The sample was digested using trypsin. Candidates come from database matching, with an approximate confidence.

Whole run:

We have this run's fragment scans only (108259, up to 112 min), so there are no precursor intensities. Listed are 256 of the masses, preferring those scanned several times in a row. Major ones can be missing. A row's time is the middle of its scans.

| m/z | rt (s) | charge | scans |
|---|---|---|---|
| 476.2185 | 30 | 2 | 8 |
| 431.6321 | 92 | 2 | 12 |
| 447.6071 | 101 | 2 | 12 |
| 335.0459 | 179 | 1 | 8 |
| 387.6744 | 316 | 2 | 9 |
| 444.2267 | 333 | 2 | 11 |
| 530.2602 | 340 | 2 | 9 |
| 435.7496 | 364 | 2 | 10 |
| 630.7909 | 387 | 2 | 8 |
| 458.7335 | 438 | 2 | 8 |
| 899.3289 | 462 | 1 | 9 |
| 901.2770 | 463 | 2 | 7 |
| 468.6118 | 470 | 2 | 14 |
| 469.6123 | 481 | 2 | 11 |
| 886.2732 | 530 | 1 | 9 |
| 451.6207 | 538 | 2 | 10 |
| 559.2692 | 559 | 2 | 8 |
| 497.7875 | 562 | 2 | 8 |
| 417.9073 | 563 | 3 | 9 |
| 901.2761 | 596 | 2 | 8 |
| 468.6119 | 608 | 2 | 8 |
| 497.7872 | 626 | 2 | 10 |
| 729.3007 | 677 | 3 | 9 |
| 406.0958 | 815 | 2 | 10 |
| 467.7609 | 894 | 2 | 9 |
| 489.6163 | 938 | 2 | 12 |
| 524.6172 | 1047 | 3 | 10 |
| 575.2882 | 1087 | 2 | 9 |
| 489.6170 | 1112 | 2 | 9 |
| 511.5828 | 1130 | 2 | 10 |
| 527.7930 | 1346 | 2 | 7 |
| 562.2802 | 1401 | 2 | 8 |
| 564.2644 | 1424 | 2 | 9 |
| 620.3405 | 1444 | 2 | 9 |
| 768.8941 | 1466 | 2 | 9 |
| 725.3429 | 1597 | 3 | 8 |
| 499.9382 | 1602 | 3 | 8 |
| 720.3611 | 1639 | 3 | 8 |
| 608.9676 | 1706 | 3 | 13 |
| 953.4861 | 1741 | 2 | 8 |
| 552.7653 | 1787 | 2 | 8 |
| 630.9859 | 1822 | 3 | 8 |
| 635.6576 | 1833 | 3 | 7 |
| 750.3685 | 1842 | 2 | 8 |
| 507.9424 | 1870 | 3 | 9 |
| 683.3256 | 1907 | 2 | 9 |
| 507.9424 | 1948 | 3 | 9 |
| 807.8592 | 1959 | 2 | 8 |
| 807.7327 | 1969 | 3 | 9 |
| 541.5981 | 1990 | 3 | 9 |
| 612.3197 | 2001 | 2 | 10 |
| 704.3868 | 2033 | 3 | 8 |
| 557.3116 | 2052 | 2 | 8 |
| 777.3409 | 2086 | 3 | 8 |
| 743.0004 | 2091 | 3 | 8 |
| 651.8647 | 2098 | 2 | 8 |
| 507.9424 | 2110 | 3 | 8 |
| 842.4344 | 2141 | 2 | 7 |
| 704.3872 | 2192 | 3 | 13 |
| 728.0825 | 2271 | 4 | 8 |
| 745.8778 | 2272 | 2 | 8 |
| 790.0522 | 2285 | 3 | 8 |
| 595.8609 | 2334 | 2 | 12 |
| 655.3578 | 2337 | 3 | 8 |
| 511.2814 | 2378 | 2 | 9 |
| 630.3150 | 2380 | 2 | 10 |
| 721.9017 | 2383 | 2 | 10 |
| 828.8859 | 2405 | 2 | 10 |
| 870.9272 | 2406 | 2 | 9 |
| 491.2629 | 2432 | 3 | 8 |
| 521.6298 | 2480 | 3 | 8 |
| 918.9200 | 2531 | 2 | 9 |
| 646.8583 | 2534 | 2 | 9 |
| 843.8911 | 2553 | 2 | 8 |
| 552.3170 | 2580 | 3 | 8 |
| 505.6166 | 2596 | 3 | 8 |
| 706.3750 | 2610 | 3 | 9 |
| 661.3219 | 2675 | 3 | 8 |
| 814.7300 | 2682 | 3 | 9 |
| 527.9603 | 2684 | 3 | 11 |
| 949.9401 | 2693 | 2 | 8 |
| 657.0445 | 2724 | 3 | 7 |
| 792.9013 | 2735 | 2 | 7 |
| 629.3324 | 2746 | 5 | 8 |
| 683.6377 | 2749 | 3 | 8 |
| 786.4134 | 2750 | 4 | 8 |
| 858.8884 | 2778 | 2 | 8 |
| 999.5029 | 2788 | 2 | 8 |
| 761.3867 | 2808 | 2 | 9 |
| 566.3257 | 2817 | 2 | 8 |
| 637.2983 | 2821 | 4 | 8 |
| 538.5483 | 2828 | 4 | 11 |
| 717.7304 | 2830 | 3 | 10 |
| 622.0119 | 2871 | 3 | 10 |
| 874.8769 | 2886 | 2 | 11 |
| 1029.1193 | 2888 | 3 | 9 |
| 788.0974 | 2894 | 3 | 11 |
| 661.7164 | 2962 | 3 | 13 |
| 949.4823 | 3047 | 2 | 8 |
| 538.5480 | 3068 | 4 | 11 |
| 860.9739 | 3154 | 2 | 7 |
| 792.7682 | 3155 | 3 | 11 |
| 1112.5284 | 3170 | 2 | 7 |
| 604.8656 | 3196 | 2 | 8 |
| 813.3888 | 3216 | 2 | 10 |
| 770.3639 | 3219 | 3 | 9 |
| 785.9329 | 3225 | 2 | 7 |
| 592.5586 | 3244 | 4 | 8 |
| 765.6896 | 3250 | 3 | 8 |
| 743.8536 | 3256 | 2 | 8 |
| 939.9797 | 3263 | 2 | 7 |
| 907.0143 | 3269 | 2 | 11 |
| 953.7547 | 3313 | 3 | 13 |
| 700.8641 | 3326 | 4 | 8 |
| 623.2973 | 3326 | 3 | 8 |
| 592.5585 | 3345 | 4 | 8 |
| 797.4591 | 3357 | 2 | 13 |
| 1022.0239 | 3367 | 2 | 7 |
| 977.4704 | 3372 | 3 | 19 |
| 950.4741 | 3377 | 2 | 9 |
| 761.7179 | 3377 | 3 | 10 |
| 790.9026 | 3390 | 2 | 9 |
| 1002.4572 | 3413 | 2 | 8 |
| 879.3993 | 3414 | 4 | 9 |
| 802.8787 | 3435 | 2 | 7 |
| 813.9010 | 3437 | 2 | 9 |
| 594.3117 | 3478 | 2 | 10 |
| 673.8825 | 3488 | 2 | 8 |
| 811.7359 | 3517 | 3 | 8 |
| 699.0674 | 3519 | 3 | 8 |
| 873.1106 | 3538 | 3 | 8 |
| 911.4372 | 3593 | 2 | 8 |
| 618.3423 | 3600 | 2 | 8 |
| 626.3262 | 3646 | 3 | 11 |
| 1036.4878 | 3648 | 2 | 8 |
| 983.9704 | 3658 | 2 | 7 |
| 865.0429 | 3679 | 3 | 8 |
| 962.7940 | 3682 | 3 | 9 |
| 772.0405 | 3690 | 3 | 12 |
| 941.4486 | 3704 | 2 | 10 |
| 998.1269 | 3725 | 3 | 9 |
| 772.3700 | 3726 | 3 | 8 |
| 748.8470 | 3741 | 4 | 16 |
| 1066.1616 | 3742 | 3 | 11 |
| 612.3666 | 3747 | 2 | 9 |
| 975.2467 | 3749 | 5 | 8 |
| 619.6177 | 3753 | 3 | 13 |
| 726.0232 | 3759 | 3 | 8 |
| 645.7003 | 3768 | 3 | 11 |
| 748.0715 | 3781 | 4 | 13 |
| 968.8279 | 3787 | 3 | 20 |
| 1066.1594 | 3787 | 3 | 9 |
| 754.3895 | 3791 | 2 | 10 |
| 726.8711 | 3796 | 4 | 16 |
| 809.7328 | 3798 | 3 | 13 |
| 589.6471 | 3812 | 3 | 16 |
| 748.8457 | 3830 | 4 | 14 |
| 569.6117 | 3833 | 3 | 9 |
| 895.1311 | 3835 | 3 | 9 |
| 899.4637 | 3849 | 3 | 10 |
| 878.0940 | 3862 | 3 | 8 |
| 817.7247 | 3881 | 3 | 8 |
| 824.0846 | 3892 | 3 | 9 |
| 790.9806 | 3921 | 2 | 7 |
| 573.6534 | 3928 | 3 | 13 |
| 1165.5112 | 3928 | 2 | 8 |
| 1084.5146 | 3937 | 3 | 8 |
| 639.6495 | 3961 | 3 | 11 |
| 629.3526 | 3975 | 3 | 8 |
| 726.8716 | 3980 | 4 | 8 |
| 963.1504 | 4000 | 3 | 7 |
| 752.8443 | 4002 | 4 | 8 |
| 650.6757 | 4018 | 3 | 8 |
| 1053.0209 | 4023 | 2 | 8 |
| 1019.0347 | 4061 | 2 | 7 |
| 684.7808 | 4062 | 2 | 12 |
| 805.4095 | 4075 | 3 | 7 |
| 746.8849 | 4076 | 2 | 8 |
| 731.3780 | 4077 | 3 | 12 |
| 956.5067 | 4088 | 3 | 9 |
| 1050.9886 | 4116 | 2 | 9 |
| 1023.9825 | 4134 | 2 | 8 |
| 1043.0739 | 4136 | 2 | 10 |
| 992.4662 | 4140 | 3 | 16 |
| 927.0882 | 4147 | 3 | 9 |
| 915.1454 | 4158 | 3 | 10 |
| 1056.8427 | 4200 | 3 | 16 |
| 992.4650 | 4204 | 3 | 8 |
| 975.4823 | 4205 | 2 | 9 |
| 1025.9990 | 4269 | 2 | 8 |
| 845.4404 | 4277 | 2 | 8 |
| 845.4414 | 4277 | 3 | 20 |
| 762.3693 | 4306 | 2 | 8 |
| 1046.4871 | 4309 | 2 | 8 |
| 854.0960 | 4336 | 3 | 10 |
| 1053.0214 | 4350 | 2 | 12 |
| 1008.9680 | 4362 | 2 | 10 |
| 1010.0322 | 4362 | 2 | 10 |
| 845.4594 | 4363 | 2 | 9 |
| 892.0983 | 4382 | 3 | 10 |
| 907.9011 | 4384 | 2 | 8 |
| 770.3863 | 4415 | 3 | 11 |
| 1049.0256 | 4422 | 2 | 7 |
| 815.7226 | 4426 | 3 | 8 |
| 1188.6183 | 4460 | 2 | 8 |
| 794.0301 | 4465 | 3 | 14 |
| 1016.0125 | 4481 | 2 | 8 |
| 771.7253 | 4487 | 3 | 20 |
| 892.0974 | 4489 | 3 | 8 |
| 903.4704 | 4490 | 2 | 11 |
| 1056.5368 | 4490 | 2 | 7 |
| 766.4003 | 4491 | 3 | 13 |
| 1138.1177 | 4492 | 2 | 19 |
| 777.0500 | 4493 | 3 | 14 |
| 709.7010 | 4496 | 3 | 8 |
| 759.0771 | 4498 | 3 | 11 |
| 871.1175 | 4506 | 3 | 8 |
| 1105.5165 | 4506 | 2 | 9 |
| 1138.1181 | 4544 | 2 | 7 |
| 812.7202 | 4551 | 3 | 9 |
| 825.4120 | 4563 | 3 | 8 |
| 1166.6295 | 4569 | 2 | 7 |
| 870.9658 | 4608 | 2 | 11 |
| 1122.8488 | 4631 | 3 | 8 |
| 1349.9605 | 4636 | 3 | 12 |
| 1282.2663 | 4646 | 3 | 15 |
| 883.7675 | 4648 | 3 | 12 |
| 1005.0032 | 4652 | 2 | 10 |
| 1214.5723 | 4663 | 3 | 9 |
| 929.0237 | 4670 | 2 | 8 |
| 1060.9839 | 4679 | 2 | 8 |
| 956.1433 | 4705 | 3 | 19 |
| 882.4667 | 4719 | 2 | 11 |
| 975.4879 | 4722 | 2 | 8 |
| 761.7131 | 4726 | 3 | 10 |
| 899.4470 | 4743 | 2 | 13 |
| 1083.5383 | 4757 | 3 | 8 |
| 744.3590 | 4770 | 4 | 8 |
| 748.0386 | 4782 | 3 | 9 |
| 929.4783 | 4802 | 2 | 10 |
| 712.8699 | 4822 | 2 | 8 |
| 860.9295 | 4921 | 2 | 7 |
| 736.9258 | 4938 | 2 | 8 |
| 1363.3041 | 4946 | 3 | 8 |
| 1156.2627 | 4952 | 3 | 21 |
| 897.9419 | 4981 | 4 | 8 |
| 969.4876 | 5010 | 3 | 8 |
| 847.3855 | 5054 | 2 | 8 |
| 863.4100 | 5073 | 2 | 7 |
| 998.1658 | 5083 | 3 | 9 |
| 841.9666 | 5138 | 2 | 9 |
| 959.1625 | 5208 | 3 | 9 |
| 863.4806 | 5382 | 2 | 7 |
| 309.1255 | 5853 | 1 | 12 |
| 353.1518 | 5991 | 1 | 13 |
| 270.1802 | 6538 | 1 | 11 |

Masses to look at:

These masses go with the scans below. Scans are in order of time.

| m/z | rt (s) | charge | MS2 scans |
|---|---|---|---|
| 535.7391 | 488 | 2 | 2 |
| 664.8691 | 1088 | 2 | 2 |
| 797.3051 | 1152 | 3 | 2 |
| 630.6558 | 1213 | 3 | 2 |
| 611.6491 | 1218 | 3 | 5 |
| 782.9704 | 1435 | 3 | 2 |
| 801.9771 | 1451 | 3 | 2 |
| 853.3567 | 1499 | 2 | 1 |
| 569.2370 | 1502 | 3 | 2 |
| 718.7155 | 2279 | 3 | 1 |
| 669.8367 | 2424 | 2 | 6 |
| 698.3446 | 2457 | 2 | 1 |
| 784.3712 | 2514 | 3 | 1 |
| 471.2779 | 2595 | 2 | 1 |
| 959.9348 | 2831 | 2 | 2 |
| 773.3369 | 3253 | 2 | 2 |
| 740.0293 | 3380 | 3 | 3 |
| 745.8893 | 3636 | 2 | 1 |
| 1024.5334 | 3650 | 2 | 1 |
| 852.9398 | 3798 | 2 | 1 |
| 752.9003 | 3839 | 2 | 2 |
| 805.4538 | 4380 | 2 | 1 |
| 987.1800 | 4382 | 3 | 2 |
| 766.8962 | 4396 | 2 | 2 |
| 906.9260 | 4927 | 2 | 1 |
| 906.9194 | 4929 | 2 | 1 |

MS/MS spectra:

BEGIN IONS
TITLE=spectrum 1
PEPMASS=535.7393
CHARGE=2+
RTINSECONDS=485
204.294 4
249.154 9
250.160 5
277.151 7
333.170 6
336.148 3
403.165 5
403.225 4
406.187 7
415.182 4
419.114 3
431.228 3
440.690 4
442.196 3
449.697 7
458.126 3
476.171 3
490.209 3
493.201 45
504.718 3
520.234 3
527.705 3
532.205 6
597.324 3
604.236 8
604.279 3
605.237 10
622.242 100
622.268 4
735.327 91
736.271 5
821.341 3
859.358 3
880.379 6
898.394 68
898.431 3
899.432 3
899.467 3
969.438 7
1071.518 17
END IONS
Fragment ions:
* 333.170 = y3+ +EGK
* 493.201 = y4+ +C[+57.0215]
* 622.242 = y5+ +E
* 735.327 = y6+ +I
* 898.394 = y7+ +Y
* 449.697 = y7++
* 969.438 = y8+ +A
* 336.148 = b3+ +TAY
* 476.171 = y4-NH3+
* 604.236 = y5-H2O+
* 880.379 = y7-H2O+
* 440.690 = y7-H2O++
* 431.228 = b4-H2O+
* 277.151 = internal-YI
* 532.205 = internal-IEC[+57.0215]E
Call: TAYIEC[+57.0215]EGK
Assignment confidence: confident, 99%
Other candidates: none found

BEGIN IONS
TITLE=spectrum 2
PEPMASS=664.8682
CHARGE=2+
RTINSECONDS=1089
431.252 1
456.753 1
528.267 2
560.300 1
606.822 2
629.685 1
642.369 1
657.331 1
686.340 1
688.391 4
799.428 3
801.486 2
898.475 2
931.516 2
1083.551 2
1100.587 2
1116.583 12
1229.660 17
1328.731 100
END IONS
Fragment ions: -
Call: no confident match

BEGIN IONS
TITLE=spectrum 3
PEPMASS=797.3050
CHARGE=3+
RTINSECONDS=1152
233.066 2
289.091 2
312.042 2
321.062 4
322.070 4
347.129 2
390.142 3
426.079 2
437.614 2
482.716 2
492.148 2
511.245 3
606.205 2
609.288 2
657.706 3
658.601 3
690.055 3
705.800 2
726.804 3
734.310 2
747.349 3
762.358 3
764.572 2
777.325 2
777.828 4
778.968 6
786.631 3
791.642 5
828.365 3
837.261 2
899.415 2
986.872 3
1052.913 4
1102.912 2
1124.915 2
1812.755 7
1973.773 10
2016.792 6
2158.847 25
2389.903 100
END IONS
Fragment ions:
* 762.358 = y6+
* 482.716 = y8++ +AM
* 777.325 = y14++
* 1812.755 = y16+ +C[+57.0215]V
* 986.872 = y17++ +C[+57.0215]
* 2158.847 = y19+ +GE
* 289.091 = b3+ +[+43.0058]-GMG
* 837.261 = b7+
* 791.642 = prec-NH3+++
* 2389.903 = prec+
* 777.828 = y14++ isotope
Call: [+43.0058]-GMGEC[+57.0215]C[+57.0215]VSGC[+57.0215]GDIAMDEENKK
Assignment confidence: unlikely, 35%
Other candidates: none of these, likely, 65%

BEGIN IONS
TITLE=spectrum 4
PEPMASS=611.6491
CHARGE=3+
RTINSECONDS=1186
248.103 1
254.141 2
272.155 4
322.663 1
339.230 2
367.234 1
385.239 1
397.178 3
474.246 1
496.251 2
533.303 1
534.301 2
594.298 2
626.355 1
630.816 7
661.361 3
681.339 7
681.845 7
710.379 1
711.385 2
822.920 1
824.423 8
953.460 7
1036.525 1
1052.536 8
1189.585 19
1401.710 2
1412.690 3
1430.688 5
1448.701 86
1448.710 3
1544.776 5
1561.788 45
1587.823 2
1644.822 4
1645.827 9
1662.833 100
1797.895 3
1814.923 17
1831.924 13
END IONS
Fragment ions:
* 533.303 = y4+
* 661.361 = y5+ +Q
* 824.423 = y6+ +Y
* 953.460 = y7+ +E
* 1052.536 = y8+ +V
* 1189.585 = y9+ +H
* 630.816 = y10++ +A
* 681.339 = y11++ +T
* 1448.710 = y12+ +S
* 1561.788 = y13+ +I
* 1662.833 = y14+ +T
* 272.155 = b3+ +GIT
* 385.239 = b4+ +I
* 1401.710 = b13+
* 1430.688 = y12-H2O+
* 1544.776 = y13-NH3+
* 1644.822 = y14-H2O+
* 1645.827 = y14-NH3+
* 822.920 = y14-H2O++
* 367.234 = b4-H2O+
* 626.355 = b7-H2O+
* 397.178 = internal-STAH
* 681.845 = y11++ isotope
Call: GITISTAHVEYQTEKR
Assignment confidence: confident, 99%
Other candidates: none found

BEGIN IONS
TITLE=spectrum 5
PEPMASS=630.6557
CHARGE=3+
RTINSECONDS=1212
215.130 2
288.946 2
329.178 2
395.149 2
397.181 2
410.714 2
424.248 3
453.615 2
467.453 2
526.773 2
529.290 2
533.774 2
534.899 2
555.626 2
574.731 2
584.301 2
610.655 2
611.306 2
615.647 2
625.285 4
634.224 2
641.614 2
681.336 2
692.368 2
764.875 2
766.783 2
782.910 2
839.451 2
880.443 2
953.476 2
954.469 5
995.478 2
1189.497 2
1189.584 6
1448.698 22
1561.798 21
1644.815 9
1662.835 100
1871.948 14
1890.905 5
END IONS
Relative to scan 4, this peptide measures about 57.02 Da heavier. Recurring here: that scan's y7+, y9+, y11++, y12+, y13+ and y14+. Shifted by that mass: scan 4's b3+ to 329.178.
Fragment ions:
* 953.476 = y7+
* 526.773 = y8++ +V
* 1189.584 = y9+ +H
* 681.336 = y11++ +TA
* 1448.698 = y12+ +S
* 1561.798 = y13+ +I
* 1662.835 = y14+ +T
* 329.178 = b3+ +[+57.0215]-GIT
* 529.290 = b5+ +IS
* 533.774 = b10++
* 1644.815 = y14-H2O+
* 424.248 = b4-H2O+
* 410.714 = b8-H2O++
* 397.181 = internal-STAH
Call: [+57.0215]-GITISTAHVEYQTEKR
Assignment confidence: likely, 65%
Other candidates: none of these, unlikely, 35%

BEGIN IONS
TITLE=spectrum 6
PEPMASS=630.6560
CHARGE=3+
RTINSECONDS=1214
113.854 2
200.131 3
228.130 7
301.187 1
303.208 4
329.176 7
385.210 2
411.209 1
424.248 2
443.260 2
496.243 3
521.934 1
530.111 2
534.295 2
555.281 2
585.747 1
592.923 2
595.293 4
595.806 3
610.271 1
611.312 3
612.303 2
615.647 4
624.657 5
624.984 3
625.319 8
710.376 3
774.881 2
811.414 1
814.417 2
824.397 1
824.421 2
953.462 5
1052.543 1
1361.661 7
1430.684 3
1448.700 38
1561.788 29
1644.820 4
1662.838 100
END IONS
Against scan 4, the neutral mass is about 57.02 Da heavier. The peaks in common include scan 4's y6+, y7+, y8+, y12+, y13+ and y14+. Shifted by that mass: scan 4's b3+ to 329.176.
Fragment ions:
* 303.208 = y2+ +KR
* 824.421 = y6+
* 953.462 = y7+ +E
* 1052.543 = y8+ +V
* 595.293 = y9++ +H
* 1361.661 = y11+ +TA
* 1448.700 = y12+ +S
* 1561.788 = y13+ +I
* 1662.838 = y14+ +T
* 228.130 = b2+ +[+57.0215]-GI
* 329.176 = b3+ +T
* 1430.684 = y12-H2O+
* 1644.820 = y14-H2O+
* 424.248 = b4-H2O+
* 301.187 = a3+
* 624.657 = prec-H2O+++
* 624.984 = prec-NH3+++
Call: [+57.0215]-GITISTAHVEYQTEKR
Assignment confidence: likely, 70%
Other candidates: none of these, unlikely, 30%

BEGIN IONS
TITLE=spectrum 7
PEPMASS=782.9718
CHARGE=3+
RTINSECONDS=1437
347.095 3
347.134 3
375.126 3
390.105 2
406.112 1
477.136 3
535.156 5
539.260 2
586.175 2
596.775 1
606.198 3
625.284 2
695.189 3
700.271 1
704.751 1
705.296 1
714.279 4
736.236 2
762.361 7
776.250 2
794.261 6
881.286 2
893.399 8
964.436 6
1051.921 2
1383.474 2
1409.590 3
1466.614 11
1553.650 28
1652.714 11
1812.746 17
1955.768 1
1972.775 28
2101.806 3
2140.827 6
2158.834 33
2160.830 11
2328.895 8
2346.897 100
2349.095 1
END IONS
Fragment ions:
* 762.361 = y6+
* 893.399 = y7+ +M
* 964.436 = y8+ +A
* 539.260 = y9++ +I
* 596.775 = y10++ +D
* 625.284 = y11++ +G
* 1409.590 = y12+ +C[+57.0215]
* 705.296 = y12++
* 1466.614 = y13+ +G
* 1553.650 = y14+ +S
* 1652.714 = y15+ +V
* 1812.746 = y16+ +C[+57.0215]
* 1972.775 = y17+ +C[+57.0215]
* 2101.806 = y18+ +E
* 2158.834 = y19+ +G
* 375.126 = b4+
* 535.156 = b5+ +C[+57.0215]
* 695.189 = b6+ +C[+57.0215]
* 794.261 = b7+ +V
* 881.286 = b8+ +S
* 1383.474 = b13+
* 1955.768 = y17-NH3+
* 2140.827 = y19-H2O+
* 776.250 = b7-H2O+
* 347.134 = a4+
* 2346.897 = prec+
* 390.105 = internal-GC[+57.0215]GD
Call: GMGEC[+57.0215]C[+57.0215]VSGC[+57.0215]GDIAMDEENKK
Assignment confidence: confident, 99%
Other candidates: none found

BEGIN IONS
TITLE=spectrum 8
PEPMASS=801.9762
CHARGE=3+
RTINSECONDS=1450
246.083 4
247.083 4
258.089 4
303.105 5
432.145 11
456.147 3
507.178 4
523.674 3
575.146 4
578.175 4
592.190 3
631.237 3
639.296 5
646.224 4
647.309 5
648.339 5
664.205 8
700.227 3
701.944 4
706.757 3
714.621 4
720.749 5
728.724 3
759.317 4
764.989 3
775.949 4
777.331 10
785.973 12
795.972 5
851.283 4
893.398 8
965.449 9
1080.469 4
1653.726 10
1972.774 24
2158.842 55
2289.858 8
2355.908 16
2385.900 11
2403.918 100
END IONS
Fragment ions:
* 893.398 = y7+
* 777.331 = y14++
* 1972.774 = y17+ +C[+57.0215]C[+57.0215]V
* 2158.842 = y19+ +GE
* 2289.858 = y20+ +M
* 592.190 = b5+
* 851.283 = b7+ +C[+57.0215]V
* 795.972 = prec-H2O+++
* 2403.918 = prec+
Call: [+57.0215]-GMGEC[+57.0215]C[+57.0215]VSGC[+57.0215]GDIAMDEENKK
Assignment confidence: unlikely, 30%
Other candidates: none of these, likely, 70%

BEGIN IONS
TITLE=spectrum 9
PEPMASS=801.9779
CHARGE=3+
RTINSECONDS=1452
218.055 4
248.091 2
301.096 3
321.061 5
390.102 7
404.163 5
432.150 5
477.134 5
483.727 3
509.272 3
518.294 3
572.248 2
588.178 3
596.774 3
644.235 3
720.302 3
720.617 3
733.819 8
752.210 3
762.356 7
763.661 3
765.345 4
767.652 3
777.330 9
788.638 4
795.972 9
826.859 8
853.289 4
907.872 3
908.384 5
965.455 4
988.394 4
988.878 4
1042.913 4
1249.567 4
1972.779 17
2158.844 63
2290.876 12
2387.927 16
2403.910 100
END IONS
Fragment ions:
* 518.294 = y4+
* 762.356 = y6+ +DE
* 596.774 = y10++
* 1249.567 = y11+ +G
* 733.819 = y13++ +GC[+57.0215]
* 777.330 = y14++ +S
* 826.859 = y15++ +V
* 1972.779 = y17+ +C[+57.0215]C[+57.0215]
* 2158.844 = y19+ +GE
* 432.150 = b4+
* 752.210 = b6+ +C[+57.0215]C[+57.0215]
* 1042.913 = y18-NH3++
* 795.972 = prec-H2O+++
* 2403.910 = prec+
Call: [+57.0215]-GMGEC[+57.0215]C[+57.0215]VSGC[+57.0215]GDIAMDEENKK
Assignment confidence: unlikely, 35%
Other candidates: none of these, likely, 65%

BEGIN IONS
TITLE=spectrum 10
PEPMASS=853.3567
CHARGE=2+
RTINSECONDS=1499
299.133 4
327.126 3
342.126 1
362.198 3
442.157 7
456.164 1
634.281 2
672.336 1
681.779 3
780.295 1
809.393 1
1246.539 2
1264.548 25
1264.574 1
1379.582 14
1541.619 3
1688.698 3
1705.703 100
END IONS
Fragment ions:
* 362.198 = y3+ +TNK
* 672.336 = y5+ +YF
* 809.393 = y6+ +H
* 1264.548 = y10+
* 1379.582 = y11+ +D
* 327.126 = b2+ +YY
* 442.157 = b3+ +D
* 780.295 = b12++
* 1246.539 = y10-H2O+
* 681.779 = y11-NH3++
* 1541.619 = b12-H2O+
* 299.133 = a2+
* 1705.703 = prec+
* 342.126 = internal-DPE
Call: YYDPENDHYFTNK
Assignment confidence: confident, 99%
Other candidates: none found

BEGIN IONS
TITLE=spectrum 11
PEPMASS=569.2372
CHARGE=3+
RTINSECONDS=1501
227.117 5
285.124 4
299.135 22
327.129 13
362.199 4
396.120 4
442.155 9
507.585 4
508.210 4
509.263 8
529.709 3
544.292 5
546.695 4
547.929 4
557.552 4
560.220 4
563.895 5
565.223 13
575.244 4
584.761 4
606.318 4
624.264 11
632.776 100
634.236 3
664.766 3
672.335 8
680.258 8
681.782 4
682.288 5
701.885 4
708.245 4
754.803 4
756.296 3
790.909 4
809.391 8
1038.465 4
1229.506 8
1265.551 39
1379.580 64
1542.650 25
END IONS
The same neutral mass as scan 10, at another charge and at about the same time. Shared peaks include scan 10's b2+, b3+, y3+, y5+, y6+ and y11+.
Fragment ions:
* 362.199 = y3+ +TNK
* 509.263 = y4+ +F
* 672.335 = y5+ +Y
* 809.391 = y6+ +H
* 1038.465 = y8+ +ND
* 632.776 = y10++ +PE
* 1379.580 = y11+ +D
* 1542.650 = y12+ +Y
* 327.129 = b2+ +YY
* 442.155 = b3+ +D
* 575.244 = y9-H2O++
* 624.264 = y10-NH3++
* 681.782 = y11-NH3++
* 299.135 = a2+
* 682.288 = y11-NH3++ isotope
Call: YYDPENDHYFTNK
Assignment confidence: confident, 99%
Other candidates: none found

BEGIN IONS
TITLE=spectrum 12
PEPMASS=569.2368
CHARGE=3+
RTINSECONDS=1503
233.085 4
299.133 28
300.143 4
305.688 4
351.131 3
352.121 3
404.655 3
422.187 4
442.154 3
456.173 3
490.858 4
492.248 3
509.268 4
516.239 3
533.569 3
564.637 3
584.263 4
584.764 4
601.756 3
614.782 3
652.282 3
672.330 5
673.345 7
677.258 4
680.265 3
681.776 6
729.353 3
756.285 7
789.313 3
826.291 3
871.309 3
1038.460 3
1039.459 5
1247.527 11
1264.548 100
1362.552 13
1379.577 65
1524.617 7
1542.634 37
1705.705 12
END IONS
Same precursor as scan 11 and at about the same time. Recurring here: that scan's b3+, y4+, y5+, y8+, y11+ and y12+.
Fragment ions:
* 509.268 = y4+
* 672.330 = y5+ +Y
* 1038.460 = y8+ +NDH
* 1264.548 = y10+ +PE
* 422.187 = y10+++
* 1379.577 = y11+ +D
* 1542.634 = y12+ +Y
* 442.154 = b3+ +YYD
* 492.248 = y4-NH3+
* 1247.527 = y10-NH3+
* 1362.552 = y11-NH3+
* 681.776 = y11-NH3++
* 1524.617 = y12-H2O+
* 299.133 = a2+
* 1705.705 = prec+
* 756.285 = internal-PENDHY
Call: YYDPENDHYFTNK
Assignment confidence: confident, 99%
Other candidates: none found

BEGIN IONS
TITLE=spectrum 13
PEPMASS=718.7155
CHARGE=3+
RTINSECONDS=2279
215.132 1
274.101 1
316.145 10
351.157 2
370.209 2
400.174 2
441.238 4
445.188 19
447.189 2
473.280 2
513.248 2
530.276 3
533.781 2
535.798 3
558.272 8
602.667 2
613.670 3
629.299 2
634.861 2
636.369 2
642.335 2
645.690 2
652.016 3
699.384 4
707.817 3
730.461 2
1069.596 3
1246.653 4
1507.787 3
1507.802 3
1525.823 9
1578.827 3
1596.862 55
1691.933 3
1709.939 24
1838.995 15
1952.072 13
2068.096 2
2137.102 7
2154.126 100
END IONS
Fragment ions:
* 1069.596 = y9+
* 634.861 = y11++ +AK
* 699.384 = y12++ +E
* 1525.823 = y13+ +Q
* 1596.862 = y14+ +A
* 1709.939 = y15+ +I
* 1838.995 = y16+ +E
* 1952.072 = y17+ +I
* 316.145 = b3+ +SDI
* 445.188 = b4+ +E
* 558.272 = b5+ +I
* 629.299 = b6+ +A
* 1507.802 = y13-H2O+
* 1578.827 = y14-H2O+
* 1691.933 = y15-H2O+
* 530.276 = a5+
* 2154.126 = prec+
Call: SDIEIAQEAKPQD[+14.0157]IREVAK
Assignment confidence: unlikely, 20%
Other candidates: SDIEIAQEAKPQDIR[+14.0157]EVAK, unlikely, 10%; SDIEIAQEAKPQDIRE[+14.0157]VAK, unlikely, 10%; none of these, possible, 60%
These differ only in where the modification sits.

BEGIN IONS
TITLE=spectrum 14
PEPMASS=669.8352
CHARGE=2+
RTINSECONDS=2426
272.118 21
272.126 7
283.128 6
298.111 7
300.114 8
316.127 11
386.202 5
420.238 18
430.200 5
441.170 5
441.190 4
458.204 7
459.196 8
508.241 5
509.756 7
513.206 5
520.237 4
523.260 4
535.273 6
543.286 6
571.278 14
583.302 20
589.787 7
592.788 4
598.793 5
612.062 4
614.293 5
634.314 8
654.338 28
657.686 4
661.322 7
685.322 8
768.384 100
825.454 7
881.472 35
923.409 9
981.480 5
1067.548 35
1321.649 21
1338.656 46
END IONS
Fragment ions:
* 420.238 = y4+
* 583.302 = y5+ +Y
* 654.338 = y6+ +A
* 768.384 = y7+ +N
* 881.472 = y8+ +L
* 1067.548 = y9+ +W
* 598.793 = y10++ +E
* 634.314 = y11++ +A
* 272.126 = b3+ +AAE
* 458.204 = b4+ +W
* 571.278 = b5+ +L
* 685.322 = b6+ +N
* 589.787 = y10-H2O++
* 543.286 = a5+
* 661.322 = prec-NH3++
* 1338.656 = prec+
* 316.127 = internal-EW
Call: AAEWLNAYTTAK
Assignment confidence: confident, 99%
Other candidates: none found

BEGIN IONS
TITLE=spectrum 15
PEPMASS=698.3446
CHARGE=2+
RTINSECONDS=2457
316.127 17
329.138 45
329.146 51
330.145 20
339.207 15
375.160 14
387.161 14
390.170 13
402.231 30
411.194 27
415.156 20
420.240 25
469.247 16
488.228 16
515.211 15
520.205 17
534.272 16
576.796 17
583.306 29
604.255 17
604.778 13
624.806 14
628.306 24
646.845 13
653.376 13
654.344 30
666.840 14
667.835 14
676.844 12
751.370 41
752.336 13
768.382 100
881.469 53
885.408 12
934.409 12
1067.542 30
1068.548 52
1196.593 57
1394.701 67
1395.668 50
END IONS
Relative to scan 14, the neutral mass is about 57.02 Da heavier. Shared peaks include that scan's y4+, y5+, y6+, y7+, y8+ and y9+. Moved by the same mass: scan 14's b3+ to 329.146, b5+ to 628.306.
Fragment ions:
* 420.240 = y4+
* 583.306 = y5+ +Y
* 654.344 = y6+ +A
* 768.382 = y7+ +N
* 881.469 = y8+ +L
* 1067.542 = y9+ +W
* 534.272 = y9++
* 1196.593 = y10+ +E
* 329.146 = b3+ +[+57.0215]-AAE
* 628.306 = b5+ +WL
* 402.231 = y4-H2O+
* 751.370 = y7-NH3+
* 316.127 = internal-EW
Call: [+57.0215]-AAEWLNAYTTAK
Assignment confidence: likely, 70%
Other candidates: none of these, unlikely, 30%

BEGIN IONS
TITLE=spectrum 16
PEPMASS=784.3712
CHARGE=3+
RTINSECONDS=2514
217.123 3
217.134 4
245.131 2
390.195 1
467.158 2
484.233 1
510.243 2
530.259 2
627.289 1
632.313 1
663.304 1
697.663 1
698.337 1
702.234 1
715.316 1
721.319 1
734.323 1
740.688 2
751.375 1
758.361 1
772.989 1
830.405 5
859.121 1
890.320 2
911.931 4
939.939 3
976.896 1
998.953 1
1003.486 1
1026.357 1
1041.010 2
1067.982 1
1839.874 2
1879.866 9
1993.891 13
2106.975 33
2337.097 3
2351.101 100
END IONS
Fragment ions:
* 939.939 = y17++
* 1993.891 = y18+ +D
* 2106.975 = y19+ +L
* 740.688 = y20+++ +I
* 245.131 = b2+ +MI
* 530.259 = b5+ +LDG
* 217.134 = a2+
* 2351.101 = prec+
Call: MILDGYGLNDRHDGNAVYEAK
Assignment confidence: possible, 60%
Other candidates: none of these, possible, 40%

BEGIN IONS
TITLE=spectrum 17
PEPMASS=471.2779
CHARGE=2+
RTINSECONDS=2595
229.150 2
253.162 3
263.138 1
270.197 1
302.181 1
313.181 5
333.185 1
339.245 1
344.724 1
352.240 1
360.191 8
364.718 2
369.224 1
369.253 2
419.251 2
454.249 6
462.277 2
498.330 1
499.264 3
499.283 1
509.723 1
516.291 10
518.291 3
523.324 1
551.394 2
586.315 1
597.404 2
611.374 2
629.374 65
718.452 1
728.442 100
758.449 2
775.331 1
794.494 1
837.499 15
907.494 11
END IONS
Fragment ions:
* 263.138 = y2+ +LM
* 360.191 = y3+ +P
* 516.291 = y4+ +R
* 629.374 = y5+ +L
* 728.442 = y6+ +V
* 313.181 = b3+ +NVV
* 499.264 = y4-NH3+
* 462.277 = prec-H2O++
Call: NVVLRPLM
Assignment confidence: confident, 99%
Other candidates: none found

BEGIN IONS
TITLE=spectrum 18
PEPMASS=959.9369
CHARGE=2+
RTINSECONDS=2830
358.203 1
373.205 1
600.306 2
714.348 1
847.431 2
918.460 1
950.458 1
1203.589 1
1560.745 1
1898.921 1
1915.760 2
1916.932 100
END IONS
Fragment ions:
* 358.203 = y3+ +NPK
* 847.431 = y7+
* 918.460 = y8+ +A
Call: VYEDETTYAFNDINPK
Assignment confidence: possible, 60%
Other candidates: none of these, possible, 40%

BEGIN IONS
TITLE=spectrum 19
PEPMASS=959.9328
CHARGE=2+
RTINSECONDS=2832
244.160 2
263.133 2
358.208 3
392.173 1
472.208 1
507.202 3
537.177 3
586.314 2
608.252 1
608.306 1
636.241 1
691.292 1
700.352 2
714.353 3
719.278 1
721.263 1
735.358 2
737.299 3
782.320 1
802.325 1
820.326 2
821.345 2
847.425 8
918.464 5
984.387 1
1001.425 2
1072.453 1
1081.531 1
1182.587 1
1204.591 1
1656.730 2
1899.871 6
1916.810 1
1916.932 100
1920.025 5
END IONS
Fragment ions:
* 358.208 = y3+ +NPK
* 586.314 = y5+ +DI
* 700.352 = y6+ +N
* 847.425 = y7+ +F
* 918.464 = y8+ +A
* 1081.531 = y9+ +Y
* 1182.587 = y10+ +T
* 1656.730 = y14+
* 507.202 = b4+
* 636.241 = b5+ +E
* 737.299 = b6+ +T
* 1001.425 = b8+ +TY
* 1072.453 = b9+ +A
* 719.278 = b6-H2O+
* 820.326 = b7-H2O+
* 608.252 = a5+
* 537.177 = internal-YEDE
Call: VYEDETTYAFNDINPK
Assignment confidence: confident, 99%
Other candidates: none found

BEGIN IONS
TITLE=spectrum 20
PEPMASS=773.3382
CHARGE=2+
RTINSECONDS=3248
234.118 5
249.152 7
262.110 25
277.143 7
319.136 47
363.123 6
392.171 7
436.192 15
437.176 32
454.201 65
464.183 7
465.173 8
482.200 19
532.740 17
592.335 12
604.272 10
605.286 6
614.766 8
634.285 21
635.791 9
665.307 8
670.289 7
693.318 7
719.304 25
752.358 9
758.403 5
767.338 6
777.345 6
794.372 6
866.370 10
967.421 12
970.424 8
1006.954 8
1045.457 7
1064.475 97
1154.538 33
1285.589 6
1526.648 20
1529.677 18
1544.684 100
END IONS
Fragment ions:
* 604.272 = y4+
* 719.304 = y5+ +D
* 866.370 = y6+ +F
* 967.421 = y7+ +T
* 1064.475 = y8+ +P
* 532.740 = y8++
* 319.136 = b3+ +FNG
* 482.200 = b4+ +Y
* 464.183 = b4-H2O+
* 465.173 = b4-NH3+
* 234.118 = a2+
Call: FNGYPTFDEWNR
Assignment confidence: confident, 99%
Other candidates: none found

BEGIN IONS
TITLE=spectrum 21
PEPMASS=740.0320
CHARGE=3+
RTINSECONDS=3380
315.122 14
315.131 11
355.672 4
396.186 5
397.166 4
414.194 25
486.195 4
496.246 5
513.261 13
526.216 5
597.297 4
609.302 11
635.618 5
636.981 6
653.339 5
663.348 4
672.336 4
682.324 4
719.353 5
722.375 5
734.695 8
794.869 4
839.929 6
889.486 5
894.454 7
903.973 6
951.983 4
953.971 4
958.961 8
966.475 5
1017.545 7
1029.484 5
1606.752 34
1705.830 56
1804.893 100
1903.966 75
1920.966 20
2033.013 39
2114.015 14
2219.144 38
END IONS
Fragment ions:
* 663.348 = y6+
* 1606.752 = y14+
* 1705.830 = y15+ +V
* 1804.893 = y16+ +V
* 1903.966 = y17+ +V
* 2033.013 = y18+ +E
* 315.131 = b3+ +NAE
* 414.194 = b4+ +V
* 513.261 = b5+ +V
* 794.869 = y14-H2O++
* 894.454 = y16-NH3++
* 396.186 = b4-H2O+
* 397.166 = b4-NH3+
* 496.246 = b5-NH3+
Call: NAEVVVEDEVDLDKISVGC[+57.0215]K
Assignment confidence: probable, 90%
Other candidates: none found

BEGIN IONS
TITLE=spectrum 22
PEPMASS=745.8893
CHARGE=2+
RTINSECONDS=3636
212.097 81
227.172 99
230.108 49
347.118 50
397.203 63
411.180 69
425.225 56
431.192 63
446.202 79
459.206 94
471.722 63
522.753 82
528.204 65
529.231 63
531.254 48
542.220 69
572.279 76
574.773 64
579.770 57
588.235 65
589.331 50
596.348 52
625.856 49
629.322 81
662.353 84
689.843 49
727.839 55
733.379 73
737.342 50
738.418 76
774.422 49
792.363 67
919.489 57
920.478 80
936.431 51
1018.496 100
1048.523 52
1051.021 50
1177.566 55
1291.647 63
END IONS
Fragment ions:
* 919.489 = y9+
* 1048.523 = y10+ +E
* 1177.566 = y11+ +E
* 227.172 = b2+ +IL
* 446.202 = y4-H2O+
Call: ILSEEAVTAIADMK
Assignment confidence: probable, 90%
Other candidates: none found

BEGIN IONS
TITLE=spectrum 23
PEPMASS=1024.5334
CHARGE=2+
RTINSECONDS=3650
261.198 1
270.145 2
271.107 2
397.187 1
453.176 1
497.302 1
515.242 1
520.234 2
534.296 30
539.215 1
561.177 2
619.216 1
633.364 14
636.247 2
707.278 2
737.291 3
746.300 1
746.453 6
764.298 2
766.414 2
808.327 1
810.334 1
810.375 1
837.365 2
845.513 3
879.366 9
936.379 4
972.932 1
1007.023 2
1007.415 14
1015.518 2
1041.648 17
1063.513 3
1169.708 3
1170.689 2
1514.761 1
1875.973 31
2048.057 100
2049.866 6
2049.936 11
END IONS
Fragment ions:
* 534.296 = y4+
* 633.364 = y5+ +V
* 746.453 = y6+ +I
* 845.513 = y7+ +V
* 1041.648 = y9+ +PV
* 1169.708 = y11+ +GA
* 1875.973 = y18+
* 270.145 = b3+ +ATP
* 520.234 = b5+ +YS
* 737.291 = b7+ +GC[+57.0215]
* 808.327 = b8+ +A
* 879.366 = b9+ +A
* 936.379 = b10+ +G
* 1007.415 = b11+ +A
* 1514.761 = b16+
* 1015.518 = prec-H2O++
* 2048.057 = prec+
* 636.247 = internal-PYSGC[+57.0215]A
Call: ATPYSGC[+57.0215]AAGAPVVIVPVYR
Assignment confidence: confident, 99%
Other candidates: none found

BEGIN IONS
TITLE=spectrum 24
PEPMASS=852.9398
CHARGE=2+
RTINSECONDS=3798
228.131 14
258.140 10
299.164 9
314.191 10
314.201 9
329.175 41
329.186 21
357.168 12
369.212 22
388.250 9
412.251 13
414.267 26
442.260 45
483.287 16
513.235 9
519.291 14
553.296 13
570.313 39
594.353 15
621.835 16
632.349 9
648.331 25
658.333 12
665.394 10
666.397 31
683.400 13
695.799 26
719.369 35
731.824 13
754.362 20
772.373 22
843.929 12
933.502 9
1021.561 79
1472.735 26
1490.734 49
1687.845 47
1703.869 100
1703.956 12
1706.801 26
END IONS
Fragment ions:
* 388.250 = y3+ +IQK
* 519.291 = y4+ +M
* 648.331 = y5+ +E
* 719.369 = y6+ +A
* 933.502 = y8+ +TL
* 1490.734 = y13+
* 329.175 = b3+ +TIN
* 442.260 = b4+ +I
* 658.333 = b6+ +ES
* 772.373 = b7+ +N
* 258.140 = y2-NH3+
* 1472.735 = y13-H2O+
* 553.296 = b5-H2O+
* 754.362 = b7-H2O+
* 414.267 = a4+
* 843.929 = prec-H2O++
Call: TINIESNTLAEMIQK
Assignment confidence: confident, 99%
Other candidates: none found

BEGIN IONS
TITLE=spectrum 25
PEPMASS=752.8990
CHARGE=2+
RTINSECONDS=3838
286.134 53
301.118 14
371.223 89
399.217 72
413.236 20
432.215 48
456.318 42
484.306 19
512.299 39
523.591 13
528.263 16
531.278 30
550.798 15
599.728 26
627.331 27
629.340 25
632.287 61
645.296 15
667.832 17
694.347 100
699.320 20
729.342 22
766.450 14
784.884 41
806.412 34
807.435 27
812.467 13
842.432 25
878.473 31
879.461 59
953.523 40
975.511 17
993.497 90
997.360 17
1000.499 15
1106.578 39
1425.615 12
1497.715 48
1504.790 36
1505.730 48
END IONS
Fragment ions:
* 432.215 = y3+ +QER
* 531.278 = y4+ +V
* 694.347 = y5+ +Y
* 807.435 = y6+ +I
* 878.473 = y7+ +A
* 993.497 = y8+ +D
* 1106.578 = y9+ +I
* 286.134 = b3+ +VAD
* 399.217 = b4+ +L
* 512.299 = b5+ +I
* 627.331 = b6+ +D
* 484.306 = a5+
* 1504.790 = prec+
* 413.236 = internal-ADLI
Call: VADLIDAIYVQER
Assignment confidence: confident, 99%
Other candidates: none found

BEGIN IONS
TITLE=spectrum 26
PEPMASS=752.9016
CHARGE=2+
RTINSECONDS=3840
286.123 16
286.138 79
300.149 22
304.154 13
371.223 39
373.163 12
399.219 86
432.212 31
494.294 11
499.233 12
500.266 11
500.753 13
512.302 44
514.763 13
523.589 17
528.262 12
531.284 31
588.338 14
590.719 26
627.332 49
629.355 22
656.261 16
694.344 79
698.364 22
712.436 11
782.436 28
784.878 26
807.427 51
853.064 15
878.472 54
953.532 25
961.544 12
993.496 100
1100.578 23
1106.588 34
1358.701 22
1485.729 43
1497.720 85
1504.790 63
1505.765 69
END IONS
Same precursor as scan 25 and at about the same time. The peaks in common include that scan's b6+, y3+, y4+, y5+, y6+, y7+, y8+ and y9+.
Fragment ions:
* 304.154 = y2+ +ER
* 432.212 = y3+ +Q
* 531.284 = y4+ +V
* 694.344 = y5+ +Y
* 807.427 = y6+ +I
* 878.472 = y7+ +A
* 993.496 = y8+ +D
* 1106.588 = y9+ +I
* 286.138 = b3+ +VAD
* 399.219 = b4+ +L
* 512.302 = b5+ +I
* 627.332 = b6+ +D
* 698.364 = b7+ +A
* 494.294 = b5-H2O+
* 371.223 = a4+
* 1504.790 = prec+
Call: VADLIDAIYVQER
Assignment confidence: confident, 99%
Other candidates: none found

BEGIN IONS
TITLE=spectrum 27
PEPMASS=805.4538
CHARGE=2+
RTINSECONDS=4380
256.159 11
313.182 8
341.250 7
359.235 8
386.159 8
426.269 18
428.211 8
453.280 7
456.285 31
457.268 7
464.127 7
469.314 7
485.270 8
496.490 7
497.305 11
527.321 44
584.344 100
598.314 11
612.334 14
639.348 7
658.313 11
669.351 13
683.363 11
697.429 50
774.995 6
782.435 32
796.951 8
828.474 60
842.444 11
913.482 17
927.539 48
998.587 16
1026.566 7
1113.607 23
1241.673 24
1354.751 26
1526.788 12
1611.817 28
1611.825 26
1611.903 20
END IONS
Fragment ions:
* 359.235 = y3+ +LAR
* 456.285 = y4+ +P
* 527.321 = y5+ +A
* 584.344 = y6+ +G
* 697.429 = y7+ +L
* 828.474 = y8+ +M
* 927.539 = y9+ +V
* 998.587 = y10+ +A
* 1113.607 = y11+ +D
* 1241.673 = y13+ +GA
* 1354.751 = y14+ +L
* 426.269 = b5+
* 497.305 = b6+ +A
* 612.334 = b7+ +D
* 683.363 = b8+ +A
* 782.435 = b9+ +V
* 913.482 = b10+ +M
* 1026.566 = b11+ +L
* 669.351 = y14-NH3++
* 469.314 = a6+
* 796.951 = prec-NH3++
Call: ALALGADAVMLGAPLAR
Assignment confidence: confident, 99%
Other candidates: none found

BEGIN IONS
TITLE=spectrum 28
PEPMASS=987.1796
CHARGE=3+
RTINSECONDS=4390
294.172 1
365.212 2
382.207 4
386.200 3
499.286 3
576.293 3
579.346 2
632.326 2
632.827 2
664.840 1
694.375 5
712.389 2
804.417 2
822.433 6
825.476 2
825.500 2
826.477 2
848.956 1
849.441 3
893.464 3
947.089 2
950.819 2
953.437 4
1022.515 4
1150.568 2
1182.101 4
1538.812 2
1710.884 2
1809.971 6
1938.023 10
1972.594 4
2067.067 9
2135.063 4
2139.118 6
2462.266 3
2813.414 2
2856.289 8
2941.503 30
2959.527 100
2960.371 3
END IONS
Fragment ions:
* 365.212 = y3+ +AFK
* 579.346 = y5+ +TL
* 694.375 = y6+ +D
* 822.433 = y7+ +Q
* 893.464 = y8+ +A
* 1022.515 = y9+ +E
* 1150.568 = y10+ +Q
* 632.326 = y11++ +L
* 2135.063 = y20+
* 499.286 = b5+
* 712.389 = b7+ +VN
* 825.476 = b8+ +I
* 1538.812 = b15+
* 848.956 = b17++ +SA
* 1809.971 = b18+ +L
* 1938.023 = b19+ +Q
* 2067.067 = b20+ +E
* 2813.414 = b27+
* 804.417 = y7-H2O+
* 382.207 = b4-H2O+
* 1182.101 = b23-H2O++
* 2959.527 = prec+
* 386.200 = internal-NTAV
* 632.827 = y11++ isotope
* 826.477 = b8+ isotope
Call: INTAVVNIVNGADKESALQEAQDTLAFK
Assignment confidence: probable, 90%
Other candidates: none found

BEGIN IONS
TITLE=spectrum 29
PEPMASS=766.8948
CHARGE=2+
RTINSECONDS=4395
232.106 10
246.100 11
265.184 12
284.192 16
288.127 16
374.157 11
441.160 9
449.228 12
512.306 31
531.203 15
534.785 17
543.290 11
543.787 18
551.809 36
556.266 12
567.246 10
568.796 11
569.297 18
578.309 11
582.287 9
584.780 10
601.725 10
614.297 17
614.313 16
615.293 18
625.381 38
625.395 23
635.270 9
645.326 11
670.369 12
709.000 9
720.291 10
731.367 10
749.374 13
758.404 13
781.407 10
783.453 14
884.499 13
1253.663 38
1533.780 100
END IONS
Fragment ions:
* 284.192 = b3+ +IIG
* 512.306 = b5+ +ID
* 625.395 = b6+ +L
* 783.453 = b8+ +GT
* 884.499 = b9+ +T
* 758.404 = prec-NH3++
Call: IIGIDLGTTNSC[+57.0215]VAV
Assignment confidence: likely, 80%
Other candidates: none of these, unlikely, 20%

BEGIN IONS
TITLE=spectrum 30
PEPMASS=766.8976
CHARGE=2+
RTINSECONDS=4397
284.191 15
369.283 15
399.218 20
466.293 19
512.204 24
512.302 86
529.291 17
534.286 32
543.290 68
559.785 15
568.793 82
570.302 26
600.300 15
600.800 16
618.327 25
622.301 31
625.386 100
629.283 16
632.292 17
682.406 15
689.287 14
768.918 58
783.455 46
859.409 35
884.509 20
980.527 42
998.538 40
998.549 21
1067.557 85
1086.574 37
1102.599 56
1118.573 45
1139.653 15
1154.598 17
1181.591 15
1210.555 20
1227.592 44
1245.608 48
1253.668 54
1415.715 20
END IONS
Fragment ions:
* 284.191 = b3+ +IIG
* 512.302 = b5+ +ID
* 625.386 = b6+ +L
* 682.406 = b7+ +G
* 783.455 = b8+ +T
* 884.509 = b9+ +T
* 998.549 = b10+ +N
* 1245.608 = b12+ +SC[+57.0215]
* 1415.715 = b14+ +VA
* 980.527 = b10-H2O+
* 1067.557 = b11-H2O+
* 1227.592 = b12-H2O+
Call: IIGIDLGTTNSC[+57.0215]VAV
Assignment confidence: confident, 99%
Other candidates: none found

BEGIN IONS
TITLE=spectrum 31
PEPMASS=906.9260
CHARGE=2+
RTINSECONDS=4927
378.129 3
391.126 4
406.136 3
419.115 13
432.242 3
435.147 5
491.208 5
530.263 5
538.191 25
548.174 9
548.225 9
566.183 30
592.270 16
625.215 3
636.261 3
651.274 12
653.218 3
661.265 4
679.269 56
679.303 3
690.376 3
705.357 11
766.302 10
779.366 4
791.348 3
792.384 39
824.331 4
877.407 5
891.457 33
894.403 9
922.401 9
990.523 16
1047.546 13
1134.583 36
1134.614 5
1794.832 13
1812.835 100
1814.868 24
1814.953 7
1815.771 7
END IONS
Fragment ions:
* 432.242 = y4+
* 592.270 = y5+ +C[+57.0215]
* 705.357 = y6+ +I
* 792.384 = y7+ +S
* 891.457 = y8+ +V
* 990.523 = y9+ +V
* 1047.546 = y10+ +G
* 1134.583 = y11+ +S
* 419.115 = b4+
* 566.183 = b5+ +F
* 679.269 = b6+ +I
* 766.302 = b7+ +S
* 922.401 = b9+ +GV
* 548.174 = b5-H2O+
* 661.265 = b6-H2O+
* 391.126 = a4+
* 538.191 = a5+
* 651.274 = a6+
* 1812.835 = prec+
* 378.129 = internal-DDF
* 491.208 = internal-DDFI
Call: GMDDFISGVVSIC[+57.0215]DAVK
Assignment confidence: confident, 99%
Other candidates: none found

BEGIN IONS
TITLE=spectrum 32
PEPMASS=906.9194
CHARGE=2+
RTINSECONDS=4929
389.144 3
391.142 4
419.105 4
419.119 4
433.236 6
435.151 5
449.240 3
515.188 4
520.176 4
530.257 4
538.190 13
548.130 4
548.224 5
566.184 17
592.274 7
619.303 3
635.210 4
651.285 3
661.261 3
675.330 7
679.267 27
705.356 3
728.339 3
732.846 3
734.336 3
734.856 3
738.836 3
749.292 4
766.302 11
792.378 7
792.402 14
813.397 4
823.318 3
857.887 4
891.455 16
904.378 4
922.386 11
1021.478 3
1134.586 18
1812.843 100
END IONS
Same precursor as scan 31 and at about the same time. Shared peaks include that scan's b6+, b7+, b9+, y5+, y6+, y7+, y8+ and y11+.
Fragment ions:
* 592.274 = y5+
* 705.356 = y6+ +I
* 792.402 = y7+ +S
* 891.455 = y8+ +V
* 1134.586 = y11+ +SGV
* 419.119 = b4+
* 566.184 = b5+ +F
* 679.267 = b6+ +I
* 766.302 = b7+ +S
* 823.318 = b8+ +G
* 922.386 = b9+ +V
* 1021.478 = b10+ +V
* 661.261 = b6-H2O+
* 904.378 = b9-H2O+
* 538.190 = a5+
* 1812.843 = prec+
* 389.144 = internal-IC[+57.0215]D
Call: GMDDFISGVVSIC[+57.0215]DAVK
Assignment confidence: confident, 99%
Other candidates: none found

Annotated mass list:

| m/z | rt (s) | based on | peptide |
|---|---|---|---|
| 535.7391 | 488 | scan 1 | TAYIEC[+57.0215]EGK |
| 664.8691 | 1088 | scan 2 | unknown |
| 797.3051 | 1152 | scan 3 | [+43.0058]-GMGEC[+57.0215]C[+57.0215]VSGC[+57.0215]GDIAMDEENKK (only a guess) |
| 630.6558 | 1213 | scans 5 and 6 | [+57.0215]-GITISTAHVEYQTEKR (uncertain) |
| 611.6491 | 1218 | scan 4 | GITISTAHVEYQTEKR |
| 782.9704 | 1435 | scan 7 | GMGEC[+57.0215]C[+57.0215]VSGC[+57.0215]GDIAMDEENKK |
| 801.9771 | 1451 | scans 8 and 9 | [+57.0215]-GMGEC[+57.0215]C[+57.0215]VSGC[+57.0215]GDIAMDEENKK (only a guess) |
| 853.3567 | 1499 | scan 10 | YYDPENDHYFTNK |
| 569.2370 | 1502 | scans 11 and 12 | YYDPENDHYFTNK |
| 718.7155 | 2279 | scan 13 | SDIEIAQEAKPQD[+14.0157]IREVAK (only a guess) |
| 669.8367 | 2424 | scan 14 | AAEWLNAYTTAK |
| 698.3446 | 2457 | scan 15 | [+57.0215]-AAEWLNAYTTAK (uncertain) |
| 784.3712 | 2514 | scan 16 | MILDGYGLNDRHDGNAVYEAK (uncertain) |
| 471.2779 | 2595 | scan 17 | NVVLRPLM |
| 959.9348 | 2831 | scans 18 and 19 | VYEDETTYAFNDINPK |
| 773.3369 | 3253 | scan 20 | FNGYPTFDEWNR |
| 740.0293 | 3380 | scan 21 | NAEVVVEDEVDLDKISVGC[+57.0215]K |
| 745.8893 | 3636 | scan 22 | ILSEEAVTAIADMK |
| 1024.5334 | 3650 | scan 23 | ATPYSGC[+57.0215]AAGAPVVIVPVYR |
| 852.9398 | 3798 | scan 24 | TINIESNTLAEMIQK |
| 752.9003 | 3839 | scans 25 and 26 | VADLIDAIYVQER |
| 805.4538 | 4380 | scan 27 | ALALGADAVMLGAPLAR |
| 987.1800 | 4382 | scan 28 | INTAVVNIVNGADKESALQEAQDTLAFK |
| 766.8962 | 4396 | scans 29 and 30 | IIGIDLGTTNSC[+57.0215]VAV |
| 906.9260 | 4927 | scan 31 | GMDDFISGVVSIC[+57.0215]DAVK |
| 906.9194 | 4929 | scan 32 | GMDDFISGVVSIC[+57.0215]DAVK |